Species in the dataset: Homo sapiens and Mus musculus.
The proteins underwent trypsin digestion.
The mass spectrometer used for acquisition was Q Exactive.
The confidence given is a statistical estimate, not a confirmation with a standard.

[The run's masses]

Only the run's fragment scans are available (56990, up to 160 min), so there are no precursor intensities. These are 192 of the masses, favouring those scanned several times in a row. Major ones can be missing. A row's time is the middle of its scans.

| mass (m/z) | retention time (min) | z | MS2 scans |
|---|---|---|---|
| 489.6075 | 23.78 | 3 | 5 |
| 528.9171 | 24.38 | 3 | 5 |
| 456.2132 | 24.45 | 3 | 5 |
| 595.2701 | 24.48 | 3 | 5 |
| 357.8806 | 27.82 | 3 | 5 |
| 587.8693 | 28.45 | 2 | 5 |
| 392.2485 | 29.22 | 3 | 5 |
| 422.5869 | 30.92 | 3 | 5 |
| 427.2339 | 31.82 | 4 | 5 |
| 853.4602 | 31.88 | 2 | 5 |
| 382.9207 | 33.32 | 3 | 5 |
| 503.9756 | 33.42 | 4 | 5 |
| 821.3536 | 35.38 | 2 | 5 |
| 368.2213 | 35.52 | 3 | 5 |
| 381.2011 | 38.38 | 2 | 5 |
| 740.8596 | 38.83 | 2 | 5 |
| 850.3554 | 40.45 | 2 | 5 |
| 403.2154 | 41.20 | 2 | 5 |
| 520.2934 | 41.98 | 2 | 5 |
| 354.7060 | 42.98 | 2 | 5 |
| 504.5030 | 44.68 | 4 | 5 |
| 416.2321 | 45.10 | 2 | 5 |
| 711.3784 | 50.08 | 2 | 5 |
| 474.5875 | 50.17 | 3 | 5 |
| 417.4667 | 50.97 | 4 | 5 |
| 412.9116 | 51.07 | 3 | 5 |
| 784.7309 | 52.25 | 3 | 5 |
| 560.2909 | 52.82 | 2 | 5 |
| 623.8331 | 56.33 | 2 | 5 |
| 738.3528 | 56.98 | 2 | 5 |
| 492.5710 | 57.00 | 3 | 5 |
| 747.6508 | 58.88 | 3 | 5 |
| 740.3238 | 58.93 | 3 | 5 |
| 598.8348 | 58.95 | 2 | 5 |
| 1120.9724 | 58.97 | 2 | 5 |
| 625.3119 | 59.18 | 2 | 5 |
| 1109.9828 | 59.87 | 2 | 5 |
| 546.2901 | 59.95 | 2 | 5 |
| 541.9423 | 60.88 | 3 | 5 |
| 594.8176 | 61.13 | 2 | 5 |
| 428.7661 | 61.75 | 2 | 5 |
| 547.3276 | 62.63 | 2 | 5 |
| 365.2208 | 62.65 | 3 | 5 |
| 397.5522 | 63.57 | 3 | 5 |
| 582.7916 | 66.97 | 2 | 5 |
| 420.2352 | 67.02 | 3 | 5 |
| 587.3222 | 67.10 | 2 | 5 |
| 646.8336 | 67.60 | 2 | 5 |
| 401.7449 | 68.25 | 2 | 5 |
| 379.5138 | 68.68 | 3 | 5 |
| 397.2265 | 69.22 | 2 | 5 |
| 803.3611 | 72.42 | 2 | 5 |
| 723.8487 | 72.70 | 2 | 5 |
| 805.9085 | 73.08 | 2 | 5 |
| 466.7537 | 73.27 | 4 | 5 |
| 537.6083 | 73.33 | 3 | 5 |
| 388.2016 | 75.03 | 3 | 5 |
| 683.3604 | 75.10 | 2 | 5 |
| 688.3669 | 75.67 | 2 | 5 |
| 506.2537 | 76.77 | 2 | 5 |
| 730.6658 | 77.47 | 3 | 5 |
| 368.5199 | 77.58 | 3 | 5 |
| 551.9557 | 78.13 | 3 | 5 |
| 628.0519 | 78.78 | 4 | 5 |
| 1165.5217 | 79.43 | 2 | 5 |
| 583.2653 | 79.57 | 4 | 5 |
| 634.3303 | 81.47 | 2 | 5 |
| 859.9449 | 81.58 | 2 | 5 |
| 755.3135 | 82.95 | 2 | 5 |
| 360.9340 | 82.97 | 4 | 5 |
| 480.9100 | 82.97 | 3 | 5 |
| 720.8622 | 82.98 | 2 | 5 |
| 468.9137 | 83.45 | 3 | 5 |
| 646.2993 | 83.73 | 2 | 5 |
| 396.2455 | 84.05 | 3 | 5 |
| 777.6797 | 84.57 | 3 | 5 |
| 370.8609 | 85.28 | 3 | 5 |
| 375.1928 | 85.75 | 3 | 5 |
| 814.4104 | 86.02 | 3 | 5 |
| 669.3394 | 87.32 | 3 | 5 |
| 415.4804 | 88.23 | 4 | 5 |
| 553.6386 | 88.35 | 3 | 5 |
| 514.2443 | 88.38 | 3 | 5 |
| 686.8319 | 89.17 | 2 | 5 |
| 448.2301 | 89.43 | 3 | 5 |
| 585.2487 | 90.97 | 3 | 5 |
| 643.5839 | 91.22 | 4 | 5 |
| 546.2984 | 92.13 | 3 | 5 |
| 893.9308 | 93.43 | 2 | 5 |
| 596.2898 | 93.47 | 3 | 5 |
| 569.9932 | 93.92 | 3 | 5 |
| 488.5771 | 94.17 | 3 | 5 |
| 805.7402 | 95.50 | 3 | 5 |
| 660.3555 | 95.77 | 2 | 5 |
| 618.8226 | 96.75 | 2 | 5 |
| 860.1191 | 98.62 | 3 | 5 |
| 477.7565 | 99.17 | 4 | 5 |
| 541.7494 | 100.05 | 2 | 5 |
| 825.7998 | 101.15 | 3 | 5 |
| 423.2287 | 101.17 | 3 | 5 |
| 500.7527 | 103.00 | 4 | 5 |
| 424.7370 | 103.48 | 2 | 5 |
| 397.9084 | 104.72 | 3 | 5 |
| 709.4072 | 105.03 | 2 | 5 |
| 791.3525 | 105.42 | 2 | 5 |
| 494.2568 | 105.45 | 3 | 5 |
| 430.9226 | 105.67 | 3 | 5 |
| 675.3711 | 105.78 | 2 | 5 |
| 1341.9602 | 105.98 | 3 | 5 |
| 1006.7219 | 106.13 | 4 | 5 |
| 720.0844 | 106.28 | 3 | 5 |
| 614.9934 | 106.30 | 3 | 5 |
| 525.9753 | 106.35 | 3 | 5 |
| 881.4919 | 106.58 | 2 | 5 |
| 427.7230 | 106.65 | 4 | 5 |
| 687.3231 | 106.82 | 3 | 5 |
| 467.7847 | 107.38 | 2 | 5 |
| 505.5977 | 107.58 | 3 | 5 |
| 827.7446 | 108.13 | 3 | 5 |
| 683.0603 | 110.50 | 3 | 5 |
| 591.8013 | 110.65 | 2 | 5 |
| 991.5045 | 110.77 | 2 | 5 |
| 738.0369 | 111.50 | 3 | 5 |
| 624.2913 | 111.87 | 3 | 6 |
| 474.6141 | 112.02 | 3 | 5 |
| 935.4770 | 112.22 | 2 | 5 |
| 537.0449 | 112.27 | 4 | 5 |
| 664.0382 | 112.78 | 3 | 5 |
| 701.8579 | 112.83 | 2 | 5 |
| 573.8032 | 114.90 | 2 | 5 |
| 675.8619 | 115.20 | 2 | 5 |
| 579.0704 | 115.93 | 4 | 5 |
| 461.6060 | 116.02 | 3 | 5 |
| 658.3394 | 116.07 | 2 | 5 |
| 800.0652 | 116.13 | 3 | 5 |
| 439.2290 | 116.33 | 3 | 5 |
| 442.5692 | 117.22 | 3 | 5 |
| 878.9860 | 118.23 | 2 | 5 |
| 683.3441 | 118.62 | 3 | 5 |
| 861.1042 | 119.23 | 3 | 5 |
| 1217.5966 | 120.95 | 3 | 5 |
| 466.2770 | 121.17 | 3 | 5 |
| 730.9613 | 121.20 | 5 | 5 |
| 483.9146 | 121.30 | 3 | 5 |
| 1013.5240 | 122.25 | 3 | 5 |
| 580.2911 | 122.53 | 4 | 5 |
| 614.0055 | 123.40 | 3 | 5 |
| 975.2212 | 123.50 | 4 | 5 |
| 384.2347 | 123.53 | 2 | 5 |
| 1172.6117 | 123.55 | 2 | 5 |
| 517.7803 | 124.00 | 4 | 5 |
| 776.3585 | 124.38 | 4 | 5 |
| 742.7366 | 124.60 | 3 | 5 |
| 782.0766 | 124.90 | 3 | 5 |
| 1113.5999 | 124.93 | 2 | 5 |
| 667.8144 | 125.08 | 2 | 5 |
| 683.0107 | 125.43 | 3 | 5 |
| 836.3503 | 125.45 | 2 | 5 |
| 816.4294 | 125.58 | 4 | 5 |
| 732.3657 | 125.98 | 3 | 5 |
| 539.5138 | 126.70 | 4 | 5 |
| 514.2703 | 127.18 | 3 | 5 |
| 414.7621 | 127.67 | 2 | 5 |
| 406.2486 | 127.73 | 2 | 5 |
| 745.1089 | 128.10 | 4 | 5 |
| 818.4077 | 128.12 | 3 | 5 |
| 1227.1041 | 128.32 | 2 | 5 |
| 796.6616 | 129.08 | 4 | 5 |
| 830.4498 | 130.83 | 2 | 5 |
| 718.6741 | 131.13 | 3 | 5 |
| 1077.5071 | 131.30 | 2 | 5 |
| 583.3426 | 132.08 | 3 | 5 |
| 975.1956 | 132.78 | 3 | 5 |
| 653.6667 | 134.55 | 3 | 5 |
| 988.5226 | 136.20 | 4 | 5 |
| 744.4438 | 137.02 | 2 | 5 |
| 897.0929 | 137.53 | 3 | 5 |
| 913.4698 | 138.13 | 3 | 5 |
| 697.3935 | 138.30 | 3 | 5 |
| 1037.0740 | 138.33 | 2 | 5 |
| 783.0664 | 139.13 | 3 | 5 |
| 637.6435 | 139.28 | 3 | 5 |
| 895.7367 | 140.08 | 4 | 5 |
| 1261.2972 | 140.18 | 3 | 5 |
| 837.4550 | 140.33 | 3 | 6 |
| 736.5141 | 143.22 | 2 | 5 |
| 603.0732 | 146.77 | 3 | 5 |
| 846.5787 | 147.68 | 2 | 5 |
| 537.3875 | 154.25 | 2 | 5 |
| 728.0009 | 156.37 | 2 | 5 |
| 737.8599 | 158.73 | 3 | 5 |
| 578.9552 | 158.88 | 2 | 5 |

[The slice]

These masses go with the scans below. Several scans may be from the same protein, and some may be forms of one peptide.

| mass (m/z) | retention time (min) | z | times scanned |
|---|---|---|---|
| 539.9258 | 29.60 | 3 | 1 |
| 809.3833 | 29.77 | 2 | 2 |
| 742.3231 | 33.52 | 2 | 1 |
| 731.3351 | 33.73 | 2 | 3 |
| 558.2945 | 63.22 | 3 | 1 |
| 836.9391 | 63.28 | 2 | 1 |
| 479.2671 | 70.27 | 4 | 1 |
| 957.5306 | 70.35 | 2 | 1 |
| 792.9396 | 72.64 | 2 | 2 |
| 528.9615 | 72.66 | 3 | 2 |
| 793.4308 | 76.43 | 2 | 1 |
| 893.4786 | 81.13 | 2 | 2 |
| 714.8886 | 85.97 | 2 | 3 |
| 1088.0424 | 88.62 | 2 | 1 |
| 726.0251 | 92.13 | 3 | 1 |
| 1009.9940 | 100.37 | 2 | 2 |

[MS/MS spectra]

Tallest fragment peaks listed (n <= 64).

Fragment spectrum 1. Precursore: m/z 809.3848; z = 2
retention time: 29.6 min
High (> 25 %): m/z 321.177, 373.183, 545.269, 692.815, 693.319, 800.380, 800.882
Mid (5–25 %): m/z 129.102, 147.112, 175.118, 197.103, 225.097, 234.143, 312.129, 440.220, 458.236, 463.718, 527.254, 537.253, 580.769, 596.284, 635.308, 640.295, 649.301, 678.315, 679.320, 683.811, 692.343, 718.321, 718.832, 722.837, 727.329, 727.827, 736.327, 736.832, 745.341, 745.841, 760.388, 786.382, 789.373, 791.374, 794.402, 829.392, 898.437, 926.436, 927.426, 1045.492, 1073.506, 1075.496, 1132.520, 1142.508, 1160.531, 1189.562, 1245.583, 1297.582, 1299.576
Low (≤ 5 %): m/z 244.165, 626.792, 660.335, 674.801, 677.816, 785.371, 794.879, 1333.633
Annotated peaks: [(147.112, "y1 +K"), (234.143, "y2 +S"), (321.177, "y3 +S"), (458.236, "y4 +H"), (545.269, "y5 +S"), (692.343, "y6 +F"), (829.392, "y7 +H"), (1132.520, "y10 +SSE"), (1245.583, "y11 +L"), (373.183, "b3 +RTD"), (660.335, "b6 +LSS"), (789.373, "b7 +E"), (926.436, "b8 +H"), (463.718, "b8++"), (1073.506, "b9 +F"), (537.253, "b9++"), (1160.531, "b10 +S"), (580.769, "b10++"), (1297.582, "b11 +H"), (649.301, "b11++"), (692.815, "b12++ +S"), (736.327, "b13++ +S"), (129.102, "y1-H2O"), (440.220, "y4-H2O"), (527.254, "y5-H2O"), (1142.508, "b10-H2O"), (640.295, "b11-H2O++"), (683.811, "b12-H2O++"), (727.329, "b13-H2O++"), (727.827, "b13-NH3++"), (898.437, "a8"), (800.380, "parent-H2O++"), (800.882, "parent-NH3++"), (197.103, "internal-SH-CO"), (225.097, "internal-SH"), (312.129, "internal-SHS"), (693.319, "b12++ isotope"), (736.832, "b13++ isotope")]
Peptide candidates:
1) RTDLSSEHFSHSSK (99%)
From: Sperm-associated antigen 5 (SPAG5, Q96R06)

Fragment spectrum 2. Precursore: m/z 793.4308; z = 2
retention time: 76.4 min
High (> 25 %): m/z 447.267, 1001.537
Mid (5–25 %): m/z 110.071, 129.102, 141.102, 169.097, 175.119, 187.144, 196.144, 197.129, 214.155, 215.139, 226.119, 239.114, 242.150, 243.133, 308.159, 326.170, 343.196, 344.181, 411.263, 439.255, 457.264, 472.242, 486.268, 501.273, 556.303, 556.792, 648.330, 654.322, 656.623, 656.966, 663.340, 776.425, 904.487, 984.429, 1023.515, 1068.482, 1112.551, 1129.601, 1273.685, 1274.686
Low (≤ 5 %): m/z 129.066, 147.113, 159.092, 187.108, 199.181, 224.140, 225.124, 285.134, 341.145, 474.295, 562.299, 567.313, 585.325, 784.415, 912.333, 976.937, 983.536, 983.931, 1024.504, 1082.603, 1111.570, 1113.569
Annotated peaks: [(175.119, "y1 +R"), (447.267, "y4 +SGK"), (562.299, "y5 +N(deam)"), (663.340, "y6 +T"), (776.425, "y7 +L"), (904.487, "y9 +GA"), (1001.537, "y10 +P"), (501.273, "y10++"), (1129.601, "y11 +Q"), (243.133, "b2 +EL"), (344.181, "b3 +T"), (457.264, "b4 +L"), (585.325, "b5 +Q"), (983.536, "y10-H2O"), (1111.570, "y11-H2O"), (1112.551, "y11-NH3"), (556.303, "y11-H2O++"), (556.792, "y11-NH3++"), (225.124, "b2-H2O"), (326.170, "b3-H2O"), (439.255, "b4-H2O"), (567.313, "b5-H2O"), (215.139, "a2"), (784.415, "parent-H2O++"), (129.066, "internal-GA"), (214.155, "internal-LQ-CO"), (226.119, "internal-QP"), (242.150, "internal-LQ"), (343.196, "internal-TLQ")]
Peptide candidates:
1) ELTLQPGALTN(deam)SGKR (99%)
From: Sperm-associated antigen 5 (SPAG5, Q96R06)

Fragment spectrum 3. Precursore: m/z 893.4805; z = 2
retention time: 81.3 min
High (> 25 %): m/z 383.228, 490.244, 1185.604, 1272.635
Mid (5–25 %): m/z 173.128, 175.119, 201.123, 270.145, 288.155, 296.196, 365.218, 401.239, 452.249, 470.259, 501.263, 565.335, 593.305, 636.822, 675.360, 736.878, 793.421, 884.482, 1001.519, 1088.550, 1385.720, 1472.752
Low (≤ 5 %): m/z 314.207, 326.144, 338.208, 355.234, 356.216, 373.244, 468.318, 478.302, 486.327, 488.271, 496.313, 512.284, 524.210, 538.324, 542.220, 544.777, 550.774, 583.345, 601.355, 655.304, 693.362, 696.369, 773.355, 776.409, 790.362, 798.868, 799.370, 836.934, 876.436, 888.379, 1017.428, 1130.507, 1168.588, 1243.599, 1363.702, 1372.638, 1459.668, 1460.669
Annotated peaks: [(175.119, "y1 +R"), (490.244, "y4 +PSM"), (675.360, "y6 +GK"), (776.409, "y7 +T"), (1001.519, "y9 +PQ"), (501.263, "y9++"), (1088.550, "y10 +S"), (544.777, "y10++"), (1185.604, "y11 +P"), (593.305, "y11++"), (1272.635, "y12 +S"), (636.822, "y12++"), (1385.720, "y13 +L"), (693.362, "y13++"), (1472.752, "y14 +S"), (736.878, "y14++"), (793.421, "y15++ +L"), (836.934, "y16++ +S"), (201.123, "b2 +LS"), (314.207, "b3 +L"), (401.239, "b4 +S"), (601.355, "b6 +LS"), (296.196, "b3-H2O"), (383.228, "b4-H2O"), (496.313, "b5-H2O"), (583.345, "b6-H2O"), (173.128, "a2"), (373.244, "a4"), (884.482, "parent-H2O++"), (270.145, "internal-SLS-H2O"), (288.155, "internal-SLS"), (512.284, "internal-PQTGK")]
Peptide candidates:
1) LSLSLSPSPQTGKPSMR (99%)
From: Sperm-associated antigen 5 (SPAG5, Q96R06)
Looks chimeric with: STHSELLEDYYQSGR, charge 2, m/z 892.91; its peaks: b3 326.144, b5 542.220, b6 655.304, y6 773.355, y7 888.379, y8 1017.428, y9 1130.507, y10 1243.599, y11 1372.638, y12 1459.668

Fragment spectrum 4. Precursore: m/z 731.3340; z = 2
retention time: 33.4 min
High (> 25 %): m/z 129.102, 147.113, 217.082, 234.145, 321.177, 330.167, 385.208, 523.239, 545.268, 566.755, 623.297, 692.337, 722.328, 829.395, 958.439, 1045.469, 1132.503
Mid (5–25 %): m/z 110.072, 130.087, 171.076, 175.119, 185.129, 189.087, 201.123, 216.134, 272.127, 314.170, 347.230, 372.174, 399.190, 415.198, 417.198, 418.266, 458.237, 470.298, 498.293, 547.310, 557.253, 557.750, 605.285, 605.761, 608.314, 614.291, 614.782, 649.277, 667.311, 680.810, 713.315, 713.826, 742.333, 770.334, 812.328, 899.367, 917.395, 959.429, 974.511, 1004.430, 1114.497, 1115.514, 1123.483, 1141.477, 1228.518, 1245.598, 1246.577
Relative to scan 1, the neutral mass is about 156.10 Da lighter. The peaks in common include that scan's y1, y2, y3, y4, y5, y6, y7 and y10. Moved by the same mass: scan 1's b3 to 217.082 (b2 here), b8 to 770.334 (b7 here), b9 to 917.395 (b8 here), b10 to 1004.430 (b9 here).
Annotated peaks: [(147.113, "y1 +K"), (234.145, "y2 +S"), (321.177, "y3 +S"), (458.237, "y4 +H"), (545.268, "y5 +S"), (692.337, "y6 +F"), (829.395, "y7 +H"), (415.198, "y7++"), (958.439, "y8 +E"), (1045.469, "y9 +S"), (523.239, "y9++"), (1132.503, "y10 +S"), (566.755, "y10++"), (623.297, "y11++ +L"), (680.810, "y12++ +D"), (217.082, "b2 +TD"), (330.167, "b3 +L"), (417.198, "b4 +S"), (770.334, "b7 +SEH"), (917.395, "b8 +F"), (1004.430, "b9 +S"), (1228.518, "b11 +HS"), (129.102, "y1-H2O"), (130.087, "y1-NH3"), (216.134, "y2-H2O"), (1114.497, "y10-H2O"), (557.750, "y10-H2O++"), (614.291, "y11-H2O++"), (614.782, "y11-NH3++"), (399.190, "b4-H2O"), (1123.483, "b10-H2O"), (605.761, "b11-H2O++"), (649.277, "b12-H2O++"), (189.087, "a2"), (742.333, "a7"), (722.328, "parent-H2O++"), (201.123, "internal-LS"), (110.072, "imm. H")]
Peptide candidates:
1) TDLSSEHFSHSSK (99%)
From: Sperm-associated antigen 5 (SPAG5, Q96R06)

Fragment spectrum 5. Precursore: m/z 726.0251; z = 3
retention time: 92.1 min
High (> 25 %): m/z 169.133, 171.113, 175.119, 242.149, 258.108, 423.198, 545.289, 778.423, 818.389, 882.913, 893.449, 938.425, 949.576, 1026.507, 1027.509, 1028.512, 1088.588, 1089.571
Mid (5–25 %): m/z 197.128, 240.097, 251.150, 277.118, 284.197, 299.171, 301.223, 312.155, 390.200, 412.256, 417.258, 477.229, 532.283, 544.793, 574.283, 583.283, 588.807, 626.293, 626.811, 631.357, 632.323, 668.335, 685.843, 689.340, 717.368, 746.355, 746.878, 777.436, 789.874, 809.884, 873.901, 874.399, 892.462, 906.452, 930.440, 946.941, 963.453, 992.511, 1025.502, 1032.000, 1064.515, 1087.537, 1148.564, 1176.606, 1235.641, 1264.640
Annotated peaks: [(175.119, "y1 +R"), (417.258, "y3 +NK"), (532.283, "y4 +N(deam)"), (631.357, "y5 +V"), (778.423, "y6 +F"), (893.449, "y7 +D"), (992.511, "y8 +V"), (1089.571, "y9 +P"), (545.289, "y9++"), (1176.606, "y10 +S"), (588.807, "y10++"), (632.323, "y11++ +S"), (689.340, "y12++ +N"), (746.355, "y13++ +N"), (789.874, "y14++ +S"), (818.389, "y15++ +G"), (882.913, "y16++ +E"), (946.941, "y17++ +Q"), (1032.000, "y19++ +GL"), (171.113, "b2 +LG"), (284.197, "b3 +L"), (412.256, "b4 +Q"), (809.884, "y15-NH3++"), (873.901, "y16-H2O++"), (874.399, "y16-NH3++"), (938.425, "y17-NH3++"), (668.335, "b7-NH3"), (169.133, "internal-PV-CO"), (197.128, "internal-PV"), (240.097, "internal-QE-H2O"), (242.149, "internal-LQ"), (258.108, "internal-QE"), (299.171, "internal-GLQ"), (312.155, "internal-PVD")]
Peptide candidates:
1) LGLQEGSNNSSPVDFVN(deam)NKR (95%)
From: Sperm-associated antigen 5 (SPAG5, Q96R06)

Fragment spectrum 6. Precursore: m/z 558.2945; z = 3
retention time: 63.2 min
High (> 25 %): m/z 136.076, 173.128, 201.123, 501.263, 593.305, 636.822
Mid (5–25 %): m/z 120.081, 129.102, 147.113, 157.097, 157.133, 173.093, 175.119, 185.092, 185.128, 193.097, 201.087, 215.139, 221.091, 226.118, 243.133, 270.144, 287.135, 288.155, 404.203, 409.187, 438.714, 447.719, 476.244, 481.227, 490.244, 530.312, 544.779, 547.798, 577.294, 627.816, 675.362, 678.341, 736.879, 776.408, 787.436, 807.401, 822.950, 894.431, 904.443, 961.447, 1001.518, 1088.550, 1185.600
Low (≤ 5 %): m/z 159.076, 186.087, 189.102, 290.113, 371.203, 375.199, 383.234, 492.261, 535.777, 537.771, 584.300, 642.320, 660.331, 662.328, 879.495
Against scan 3, the neutral mass is about 113.08 Da lighter. Recurring here: scan 3's y9, y9++, y10, y10++, y11, y11++, y12++ and y14++. Moved by the same mass: that scan's b3 to 201.123 (b2 here), b4 to 288.155 (b3 here).
Annotated peaks: [(175.119, "y1 +R"), (490.244, "y4 +PSM"), (675.362, "y6 +GK"), (776.408, "y7 +T"), (1001.518, "y9 +PQ"), (501.263, "y9++"), (1088.550, "y10 +S"), (544.779, "y10++"), (1185.600, "y11 +P"), (593.305, "y11++"), (636.822, "y12++ +S"), (736.879, "y14++ +SL"), (201.123, "b2 +SL"), (288.155, "b3 +S"), (492.261, "y9-H2O++"), (535.777, "y10-H2O++"), (584.300, "y11-H2O++"), (627.816, "y12-H2O++"), (270.144, "b3-H2O"), (173.128, "a2"), (157.097, "internal-SP-CO"), (159.076, "internal-TG"), (185.092, "internal-SP"), (226.118, "internal-PQ"), (287.135, "internal-QTG")]
Peptide candidates:
1) SLSLSPSPQTGKPSMR (99%)
From: Sperm-associated antigen 5 (SPAG5, Q96R06)

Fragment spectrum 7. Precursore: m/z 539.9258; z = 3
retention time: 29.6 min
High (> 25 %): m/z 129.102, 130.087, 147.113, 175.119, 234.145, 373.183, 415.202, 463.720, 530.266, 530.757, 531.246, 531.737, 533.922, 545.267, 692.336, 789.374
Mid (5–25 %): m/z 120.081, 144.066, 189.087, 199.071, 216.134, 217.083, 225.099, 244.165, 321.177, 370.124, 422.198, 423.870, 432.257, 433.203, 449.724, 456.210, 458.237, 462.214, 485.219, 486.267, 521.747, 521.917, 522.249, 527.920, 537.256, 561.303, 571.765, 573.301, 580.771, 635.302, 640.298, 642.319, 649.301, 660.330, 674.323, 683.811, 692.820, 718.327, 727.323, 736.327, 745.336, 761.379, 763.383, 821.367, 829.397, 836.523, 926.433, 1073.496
The same neutral mass as scan 1, at another charge and at about the same time. Recurring here: that scan's b13++, y1, y2, y3, y4, y5, y6 and y7.
Annotated peaks: [(147.113, "y1 +K"), (234.145, "y2 +S"), (321.177, "y3 +S"), (458.237, "y4 +H"), (545.267, "y5 +S"), (692.336, "y6 +F"), (829.397, "y7 +H"), (415.202, "y7++"), (373.183, "b3 +RTD"), (486.267, "b4 +L"), (573.301, "b5 +S"), (660.330, "b6 +S"), (789.374, "b7 +E"), (926.433, "b8 +H"), (463.720, "b8++"), (1073.496, "b9 +F"), (537.256, "b9++"), (580.771, "b10++ +S"), (649.301, "b11++ +H"), (692.820, "b12++ +S"), (736.327, "b13++ +S"), (129.102, "y1-H2O"), (130.087, "y1-NH3"), (216.134, "y2-H2O"), (674.323, "y6-H2O"), (642.319, "b6-H2O"), (571.765, "b10-H2O++"), (640.298, "b11-H2O++"), (683.811, "b12-H2O++"), (727.323, "b13-H2O++"), (761.379, "a7"), (533.922, "parent-H2O+++"), (189.087, "internal-TD-CO"), (199.071, "internal-TD-H2O"), (217.083, "internal-TD"), (225.099, "internal-SH"), (120.081, "imm. F")]
Peptide candidates:
1) RTDLSSEHFSHSSK (99%)
From: Sperm-associated antigen 5 (SPAG5, Q96R06)

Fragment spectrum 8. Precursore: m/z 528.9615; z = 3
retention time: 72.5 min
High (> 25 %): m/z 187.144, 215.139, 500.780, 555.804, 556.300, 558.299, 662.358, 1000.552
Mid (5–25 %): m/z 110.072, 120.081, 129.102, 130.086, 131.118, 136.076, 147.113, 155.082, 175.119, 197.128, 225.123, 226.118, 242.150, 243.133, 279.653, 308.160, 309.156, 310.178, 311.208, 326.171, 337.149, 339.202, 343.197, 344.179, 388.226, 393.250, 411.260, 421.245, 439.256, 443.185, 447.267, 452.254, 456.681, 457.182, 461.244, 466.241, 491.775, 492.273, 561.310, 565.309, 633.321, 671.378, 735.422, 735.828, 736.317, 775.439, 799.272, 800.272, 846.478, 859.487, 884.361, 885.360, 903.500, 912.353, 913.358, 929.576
Against scan 2, this peptide measures about 0.98 Da lighter. Shared peaks include that scan's b2, b3, y1 and y4. Moved by the same mass: scan 2's y5 to 561.310, y6 to 662.358, y7 to 775.439, y9 to 903.500, y10 to 1000.552.
Annotated peaks: [(175.119, "y1 +R"), (447.267, "y4 +SGK"), (561.310, "y5 +N"), (662.358, "y6 +T"), (775.439, "y7 +L"), (388.226, "y7++"), (846.478, "y8 +A"), (903.500, "y9 +G"), (452.254, "y9++"), (1000.552, "y10 +P"), (500.780, "y10++"), (243.133, "b2 +EL"), (344.179, "b3 +T"), (491.775, "y10-H2O++"), (555.804, "y11-H2O++"), (556.300, "y11-NH3++"), (225.123, "b2-H2O"), (326.171, "b3-H2O"), (439.256, "b4-H2O"), (215.139, "a2"), (155.082, "internal-PG"), (226.118, "internal-QP"), (242.150, "internal-LQ"), (339.202, "internal-LQP"), (343.197, "internal-TLQ"), (492.273, "y10-H2O++ isotope")]
Peptide candidates:
1) ELTLQPGALTNSGKR (99%)
From: Sperm-associated antigen 5 (SPAG5, Q96R06)

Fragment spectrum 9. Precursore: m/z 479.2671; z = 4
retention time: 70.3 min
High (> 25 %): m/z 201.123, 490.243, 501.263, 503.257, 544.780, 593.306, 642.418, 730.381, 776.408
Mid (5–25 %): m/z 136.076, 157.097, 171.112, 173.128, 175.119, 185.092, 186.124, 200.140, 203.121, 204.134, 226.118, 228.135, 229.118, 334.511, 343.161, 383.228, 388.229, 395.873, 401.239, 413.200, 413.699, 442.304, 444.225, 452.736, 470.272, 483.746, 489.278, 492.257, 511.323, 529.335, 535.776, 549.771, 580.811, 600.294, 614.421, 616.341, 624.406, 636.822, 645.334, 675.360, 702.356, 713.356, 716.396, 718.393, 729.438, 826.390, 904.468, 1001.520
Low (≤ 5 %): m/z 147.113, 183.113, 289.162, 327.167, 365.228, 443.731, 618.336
Compared with scan 3, this peptide measures about 128.09 Da heavier. The peaks in common include scan 3's y4, y6, y7, y9, y9++, y10++, y11++ and y12++. Moved by the same mass: scan 3's b3 to 442.304 (b4 here), b4 to 529.335 (b5 here).
Annotated peaks: [(175.119, "y1 +R"), (490.243, "y4 +PSM"), (618.336, "y5 +K"), (675.360, "y6 +G"), (776.408, "y7 +T"), (904.468, "y8 +Q"), (452.736, "y8++"), (1001.520, "y9 +P"), (501.263, "y9++"), (334.511, "y9+++"), (544.780, "y10++ +S"), (593.306, "y11++ +P"), (395.873, "y11+++"), (636.822, "y12++ +S"), (442.304, "b4"), (529.335, "b5 +S"), (642.418, "b6 +L"), (365.228, "b7++ +S"), (443.731, "y8-H2O++"), (444.225, "y8-NH3++"), (492.257, "y9-H2O++"), (535.776, "y10-H2O++"), (511.323, "b5-H2O"), (624.406, "b6-H2O"), (614.421, "a6"), (157.097, "internal-SP-CO"), (173.128, "internal-LS-CO"), (183.113, "internal-LS-H2O"), (185.092, "internal-SP"), (186.124, "internal-GK"), (201.123, "internal-LS"), (226.118, "internal-PQ"), (327.167, "internal-PQT"), (401.239, "internal-LSLS")]
Peptide candidates:
1) KLSLSLSPSPQTGKPSMR (99%)
From: Sperm-associated antigen 5 (SPAG5, Q96R06)

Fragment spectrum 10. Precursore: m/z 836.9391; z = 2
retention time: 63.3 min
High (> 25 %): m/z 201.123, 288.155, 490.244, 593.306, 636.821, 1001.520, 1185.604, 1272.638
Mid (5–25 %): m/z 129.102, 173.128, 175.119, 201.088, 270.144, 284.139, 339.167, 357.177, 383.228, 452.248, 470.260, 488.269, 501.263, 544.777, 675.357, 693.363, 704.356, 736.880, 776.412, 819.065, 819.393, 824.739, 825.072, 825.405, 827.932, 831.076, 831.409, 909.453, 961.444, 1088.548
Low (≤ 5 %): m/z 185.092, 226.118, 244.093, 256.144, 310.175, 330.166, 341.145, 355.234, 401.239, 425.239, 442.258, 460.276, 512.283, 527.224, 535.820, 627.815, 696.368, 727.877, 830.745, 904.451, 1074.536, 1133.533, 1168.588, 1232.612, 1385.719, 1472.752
The same neutral mass as scan 6, in a different charge state and at about the same time. Recurring here: that scan's y9, y9++, y10, y10++, y11, y11++, y12++ and y14++.
Annotated peaks: [(175.119, "y1 +R"), (490.244, "y4 +PSM"), (675.357, "y6 +GK"), (776.412, "y7 +T"), (1001.520, "y9 +PQ"), (501.263, "y9++"), (1088.548, "y10 +S"), (544.777, "y10++"), (1185.604, "y11 +P"), (593.306, "y11++"), (1272.638, "y12 +S"), (636.821, "y12++"), (1385.719, "y13 +L"), (693.363, "y13++"), (1472.752, "y14 +S"), (736.880, "y14++"), (201.123, "b2 +SL"), (288.155, "b3 +S"), (401.239, "b4 +L"), (488.269, "b5 +S"), (1168.588, "y11-NH3"), (627.815, "y12-H2O++"), (727.877, "y14-H2O++"), (270.144, "b3-H2O"), (383.228, "b4-H2O"), (470.260, "b5-H2O"), (173.128, "a2"), (460.276, "a5"), (827.932, "parent-H2O++"), (185.092, "internal-SP"), (226.118, "internal-PQ"), (512.283, "internal-PQTGK")]
Peptide candidates:
1) SLSLSPSPQTGKPSMR (99%)
From: Sperm-associated antigen 5 (SPAG5, Q96R06)

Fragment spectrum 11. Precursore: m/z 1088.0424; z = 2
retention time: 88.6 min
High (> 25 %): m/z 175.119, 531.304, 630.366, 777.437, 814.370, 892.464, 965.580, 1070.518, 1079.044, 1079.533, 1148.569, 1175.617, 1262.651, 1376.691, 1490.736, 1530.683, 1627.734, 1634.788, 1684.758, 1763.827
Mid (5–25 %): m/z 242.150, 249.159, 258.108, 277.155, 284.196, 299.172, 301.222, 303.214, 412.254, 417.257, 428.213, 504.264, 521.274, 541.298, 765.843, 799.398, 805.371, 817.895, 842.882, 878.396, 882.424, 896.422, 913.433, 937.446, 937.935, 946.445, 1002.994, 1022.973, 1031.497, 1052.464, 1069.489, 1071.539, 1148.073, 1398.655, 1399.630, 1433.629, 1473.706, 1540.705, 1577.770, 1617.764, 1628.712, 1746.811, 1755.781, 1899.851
Against scan 5, the neutral mass is about 0.98 Da lighter. Shared peaks include scan 5's b3, b4, y1 and y3. Shifted by that mass: scan 5's y4 to 531.304, y5 to 630.366, y6 to 777.437, y7 to 892.464, y10 to 1175.617.
Annotated peaks: [(175.119, "y1 +R"), (303.214, "y2 +K"), (417.257, "y3 +N"), (531.304, "y4 +N"), (630.366, "y5 +V"), (777.437, "y6 +F"), (892.464, "y7 +D"), (1175.617, "y10 +SPV"), (1262.651, "y11 +S"), (1376.691, "y12 +N"), (1490.736, "y13 +N"), (1577.770, "y14 +S"), (1634.788, "y15 +G"), (817.895, "y15++"), (1763.827, "y16 +E"), (882.424, "y16++"), (946.445, "y17++ +Q"), (1002.994, "y18++ +L"), (1031.497, "y19++ +G"), (284.196, "b3 +LGL"), (412.254, "b4 +Q"), (541.298, "b5 +E"), (799.398, "b8 +GSN"), (913.433, "b9 +N"), (1398.655, "b14"), (1473.706, "y13-NH3"), (1617.764, "y15-NH3"), (1746.811, "y16-NH3"), (937.446, "y17-H2O++"), (937.935, "y17-NH3++"), (896.422, "b9-NH3"), (1069.489, "b11-H2O"), (1079.044, "parent-H2O++"), (1079.533, "parent-NH3++"), (242.150, "internal-LQ"), (258.108, "internal-QE"), (299.172, "internal-GLQ"), (428.213, "internal-GLQE")]
Peptide candidates:
1) LGLQEGSNNSSPVDFVNNKR (99%)
From: Sperm-associated antigen 5 (SPAG5, Q96R06)

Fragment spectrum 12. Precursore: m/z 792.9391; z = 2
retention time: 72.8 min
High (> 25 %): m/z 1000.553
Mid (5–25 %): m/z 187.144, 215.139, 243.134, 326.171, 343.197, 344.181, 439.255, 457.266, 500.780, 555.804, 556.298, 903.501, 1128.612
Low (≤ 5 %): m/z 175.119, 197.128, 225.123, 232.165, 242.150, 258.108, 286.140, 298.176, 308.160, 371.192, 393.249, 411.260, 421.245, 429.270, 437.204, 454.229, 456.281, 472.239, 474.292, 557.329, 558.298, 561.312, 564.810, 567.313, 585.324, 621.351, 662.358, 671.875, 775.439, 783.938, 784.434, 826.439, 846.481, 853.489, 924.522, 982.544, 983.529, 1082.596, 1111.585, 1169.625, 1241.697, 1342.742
The same neutral mass as scan 8, at another charge and at about the same time. Recurring here: that scan's y1, y5, y6, y7, y8, y9, y10 and y10++.
Annotated peaks: [(175.119, "y1 +R"), (561.312, "y5"), (662.358, "y6 +T"), (775.439, "y7 +L"), (846.481, "y8 +A"), (903.501, "y9 +G"), (1000.553, "y10 +P"), (500.780, "y10++"), (1128.612, "y11 +Q"), (564.810, "y11++"), (1241.697, "y12 +L"), (621.351, "y12++"), (1342.742, "y13 +T"), (671.875, "y13++"), (243.134, "b2 +EL"), (344.181, "b3 +T"), (457.266, "b4 +L"), (585.324, "b5 +Q"), (982.544, "y10-H2O"), (983.529, "y10-NH3"), (1111.585, "y11-NH3"), (555.804, "y11-H2O++"), (556.298, "y11-NH3++"), (225.123, "b2-H2O"), (326.171, "b3-H2O"), (439.255, "b4-H2O"), (567.313, "b5-H2O"), (215.139, "a2"), (429.270, "a4"), (557.329, "a5"), (783.938, "parent-H2O++"), (242.150, "internal-LQ"), (343.197, "internal-TLQ"), (456.281, "internal-LTLQ"), (784.434, "parent-H2O++ isotope")]
Peptide candidates:
1) ELTLQPGALTNSGKR (99%)
From: Sperm-associated antigen 5 (SPAG5, Q96R06)
Looks chimeric with: TTTLSGTAPAAGVVPSR, charge 2, m/z 793.43; its peaks: y9 853.489, y10 924.522, y12 1082.596, y13 1169.625

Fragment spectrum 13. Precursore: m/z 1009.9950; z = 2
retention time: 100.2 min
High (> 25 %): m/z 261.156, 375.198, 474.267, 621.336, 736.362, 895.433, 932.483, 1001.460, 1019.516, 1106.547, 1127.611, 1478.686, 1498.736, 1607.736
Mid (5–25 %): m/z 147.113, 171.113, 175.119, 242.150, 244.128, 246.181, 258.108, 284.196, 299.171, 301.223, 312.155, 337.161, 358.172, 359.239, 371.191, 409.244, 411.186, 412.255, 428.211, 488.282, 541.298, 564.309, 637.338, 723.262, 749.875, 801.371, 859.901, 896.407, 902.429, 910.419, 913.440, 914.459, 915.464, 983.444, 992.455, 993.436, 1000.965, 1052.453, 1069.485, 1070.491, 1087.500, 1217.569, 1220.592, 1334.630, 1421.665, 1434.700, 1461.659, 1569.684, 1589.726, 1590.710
Compared with scan 11, the neutral mass is about 156.09 Da lighter. Recurring here: scan 11's b3, b4, b5 and b9. Moved by the same mass: scan 11's y2 to 147.113 (y1 here), y3 to 261.156 (y2 here), y5 to 474.267 (y4 here), y6 to 621.336 (y5 here), y7 to 736.362 (y6 here).
Annotated peaks: [(147.113, "y1 +K"), (261.156, "y2 +N"), (375.198, "y3 +N"), (474.267, "y4 +V"), (621.336, "y5 +F"), (736.362, "y6 +D"), (932.483, "y8 +PV"), (1019.516, "y9 +S"), (1106.547, "y10 +S"), (1220.592, "y11 +N"), (1334.630, "y12 +N"), (1421.665, "y13 +S"), (1478.686, "y14 +G"), (1607.736, "y15 +E"), (171.113, "b2 +LG"), (284.196, "b3 +L"), (412.255, "b4 +Q"), (541.298, "b5 +E"), (913.440, "b9"), (1087.500, "b11 +SS"), (244.128, "y2-NH3"), (358.172, "y3-NH3"), (915.464, "y8-NH3"), (1461.659, "y14-NH3"), (1589.726, "y15-H2O"), (1590.710, "y15-NH3"), (895.433, "b9-H2O"), (896.407, "b9-NH3"), (983.444, "b10-NH3"), (1069.485, "b11-H2O"), (242.150, "internal-LQ"), (258.108, "internal-QE"), (299.171, "internal-GLQ"), (312.155, "internal-PVD"), (371.191, "internal-LQE"), (428.211, "internal-GLQE"), (1070.491, "b11-H2O isotope")]
Peptide candidates:
1) LGLQEGSNNSSPVDFVNNK (99%)
From: Sperm-associated antigen 5 (SPAG5, Q96R06)

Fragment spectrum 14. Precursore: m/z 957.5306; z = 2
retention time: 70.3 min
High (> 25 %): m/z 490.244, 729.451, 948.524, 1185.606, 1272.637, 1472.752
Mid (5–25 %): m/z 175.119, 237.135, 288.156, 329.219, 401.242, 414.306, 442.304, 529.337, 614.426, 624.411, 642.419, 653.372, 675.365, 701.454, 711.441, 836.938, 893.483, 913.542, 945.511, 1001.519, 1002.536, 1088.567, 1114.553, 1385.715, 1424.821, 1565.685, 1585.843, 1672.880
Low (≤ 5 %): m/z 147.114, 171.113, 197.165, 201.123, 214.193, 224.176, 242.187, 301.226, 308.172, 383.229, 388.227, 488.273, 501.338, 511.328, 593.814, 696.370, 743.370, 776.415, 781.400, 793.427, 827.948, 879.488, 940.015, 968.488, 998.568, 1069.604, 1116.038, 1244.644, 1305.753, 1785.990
The same neutral mass as scan 9, in a different charge state and at about the same time. Shared peaks include that scan's b4, b5, b6, y1, y4, y6, y7 and y9.
Annotated peaks: [(175.119, "y1 +R"), (490.244, "y4 +PSM"), (675.365, "y6 +GK"), (776.415, "y7 +T"), (1001.519, "y9 +PQ"), (1088.567, "y10 +S"), (1185.606, "y11 +P"), (1272.637, "y12 +S"), (1385.715, "y13 +L"), (1472.752, "y14 +S"), (1585.843, "y15 +L"), (793.427, "y15++"), (1672.880, "y16 +S"), (836.938, "y16++"), (893.483, "y17++ +L"), (242.187, "b2 +KL"), (329.219, "b3 +S"), (442.304, "b4 +L"), (529.337, "b5 +S"), (642.419, "b6 +L"), (729.451, "b7 +S"), (913.542, "b9 +PS"), (1424.821, "b14"), (827.948, "y16-H2O++"), (224.176, "b2-H2O"), (511.328, "b5-H2O"), (624.411, "b6-H2O"), (711.441, "b7-H2O"), (214.193, "a2"), (301.226, "a3"), (414.306, "a4"), (501.338, "a5"), (614.426, "a6"), (701.454, "a7"), (948.524, "parent-H2O++"), (201.123, "internal-LS"), (288.156, "internal-SLS"), (401.242, "internal-LSLS")]
Peptide candidates:
1) KLSLSLSPSPQTGKPSMR (99%)
From: Sperm-associated antigen 5 (SPAG5, Q96R06)

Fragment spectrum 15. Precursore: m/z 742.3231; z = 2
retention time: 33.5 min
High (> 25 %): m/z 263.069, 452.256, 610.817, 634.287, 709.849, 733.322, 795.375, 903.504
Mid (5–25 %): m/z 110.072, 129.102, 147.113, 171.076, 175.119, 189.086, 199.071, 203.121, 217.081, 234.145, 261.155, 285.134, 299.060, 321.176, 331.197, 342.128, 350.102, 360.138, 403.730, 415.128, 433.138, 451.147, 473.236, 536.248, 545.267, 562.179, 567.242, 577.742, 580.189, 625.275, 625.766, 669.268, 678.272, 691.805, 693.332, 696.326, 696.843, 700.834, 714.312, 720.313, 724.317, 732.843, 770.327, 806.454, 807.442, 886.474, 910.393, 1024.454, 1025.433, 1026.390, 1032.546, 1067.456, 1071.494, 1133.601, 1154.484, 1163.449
Annotated peaks: none made
Peptide candidates: unidentified

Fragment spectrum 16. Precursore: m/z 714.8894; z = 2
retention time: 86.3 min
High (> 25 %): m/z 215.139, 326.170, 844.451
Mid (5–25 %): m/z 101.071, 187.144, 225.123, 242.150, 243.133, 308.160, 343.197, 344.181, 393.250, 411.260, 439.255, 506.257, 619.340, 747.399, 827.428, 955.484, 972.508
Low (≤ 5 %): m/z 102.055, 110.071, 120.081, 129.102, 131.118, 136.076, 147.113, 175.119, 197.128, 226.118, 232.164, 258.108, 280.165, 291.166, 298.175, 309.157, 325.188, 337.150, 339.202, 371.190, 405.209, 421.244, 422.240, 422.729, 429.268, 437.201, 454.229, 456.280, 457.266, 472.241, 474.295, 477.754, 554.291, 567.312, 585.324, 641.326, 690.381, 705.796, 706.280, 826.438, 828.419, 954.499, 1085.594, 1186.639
Relative to scan 8, the neutral mass is about 156.10 Da lighter. Recurring here: that scan's b2 and b3. Moved by the same mass: that scan's y4 to 291.166 (y3 here), y5 to 405.209 (y4 here), y6 to 506.257 (y5 here), y7 to 619.340 (y6 here), y8 to 690.381 (y7 here).
Annotated peaks: [(147.113, "y1 +K"), (291.166, "y3 +SG"), (405.209, "y4 +N"), (506.257, "y5 +T"), (619.340, "y6 +L"), (690.381, "y7 +A"), (747.399, "y8 +G"), (844.451, "y9 +P"), (422.729, "y9++"), (972.508, "y10 +Q"), (1085.594, "y11 +L"), (1186.639, "y12 +T"), (243.133, "b2 +EL"), (344.181, "b3 +T"), (457.266, "b4 +L"), (585.324, "b5 +Q"), (129.102, "y1-H2O"), (826.438, "y9-H2O"), (827.428, "y9-NH3"), (954.499, "y10-H2O"), (955.484, "y10-NH3"), (477.754, "y10-H2O++"), (225.123, "b2-H2O"), (326.170, "b3-H2O"), (439.255, "b4-H2O"), (567.312, "b5-H2O"), (102.055, "a1"), (215.139, "a2"), (429.268, "a4"), (226.118, "internal-QP"), (242.150, "internal-LQ"), (325.188, "internal-TLQ-H2O"), (339.202, "internal-LQP"), (343.197, "internal-TLQ"), (456.280, "internal-LTLQ"), (554.291, "internal-PGALTN"), (101.071, "imm. Q")]
Peptide candidates:
1) ELTLQPGALTNSGK (99%)
From: Sperm-associated antigen 5 (SPAG5, Q96R06)

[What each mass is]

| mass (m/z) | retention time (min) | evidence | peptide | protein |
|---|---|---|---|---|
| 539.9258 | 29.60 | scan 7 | RTDLSSEHFSHSSK | SPAG5 |
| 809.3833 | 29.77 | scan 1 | RTDLSSEHFSHSSK | SPAG5 |
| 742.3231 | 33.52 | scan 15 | unassigned | - |
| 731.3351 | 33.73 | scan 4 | TDLSSEHFSHSSK | SPAG5 |
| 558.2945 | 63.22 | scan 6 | SLSLSPSPQTGKPSMR | SPAG5 |
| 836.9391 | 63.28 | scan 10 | SLSLSPSPQTGKPSMR | SPAG5 |
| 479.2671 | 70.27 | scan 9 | KLSLSLSPSPQTGKPSMR | SPAG5 |
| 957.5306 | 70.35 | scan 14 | KLSLSLSPSPQTGKPSMR | SPAG5 |
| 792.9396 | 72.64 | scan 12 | ELTLQPGALTNSGKR | SPAG5 |
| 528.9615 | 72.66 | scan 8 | ELTLQPGALTNSGKR | SPAG5 |
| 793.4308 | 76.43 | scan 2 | ELTLQPGALTN(deam)SGKR | SPAG5 |
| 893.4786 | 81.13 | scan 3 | LSLSLSPSPQTGKPSMR | SPAG5 |
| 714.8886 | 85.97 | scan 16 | ELTLQPGALTNSGK | SPAG5 |
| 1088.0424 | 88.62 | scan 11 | LGLQEGSNNSSPVDFVNNKR | SPAG5 |
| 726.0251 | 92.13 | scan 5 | LGLQEGSNNSSPVDFVN(deam)NKR | SPAG5 |
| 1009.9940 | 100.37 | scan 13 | LGLQEGSNNSSPVDFVNNK | SPAG5 |

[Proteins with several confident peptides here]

- Scans 1, 2, 3, 4, 5, 6, 7, 8, 9, 10, 11, 12, 13, 14 and 16: 9 peptides of Sperm-associated antigen 5 (SPAG5, Q96R06). These scans cover residues 6-23, 28-42 and 56-88 of its 1193 residues.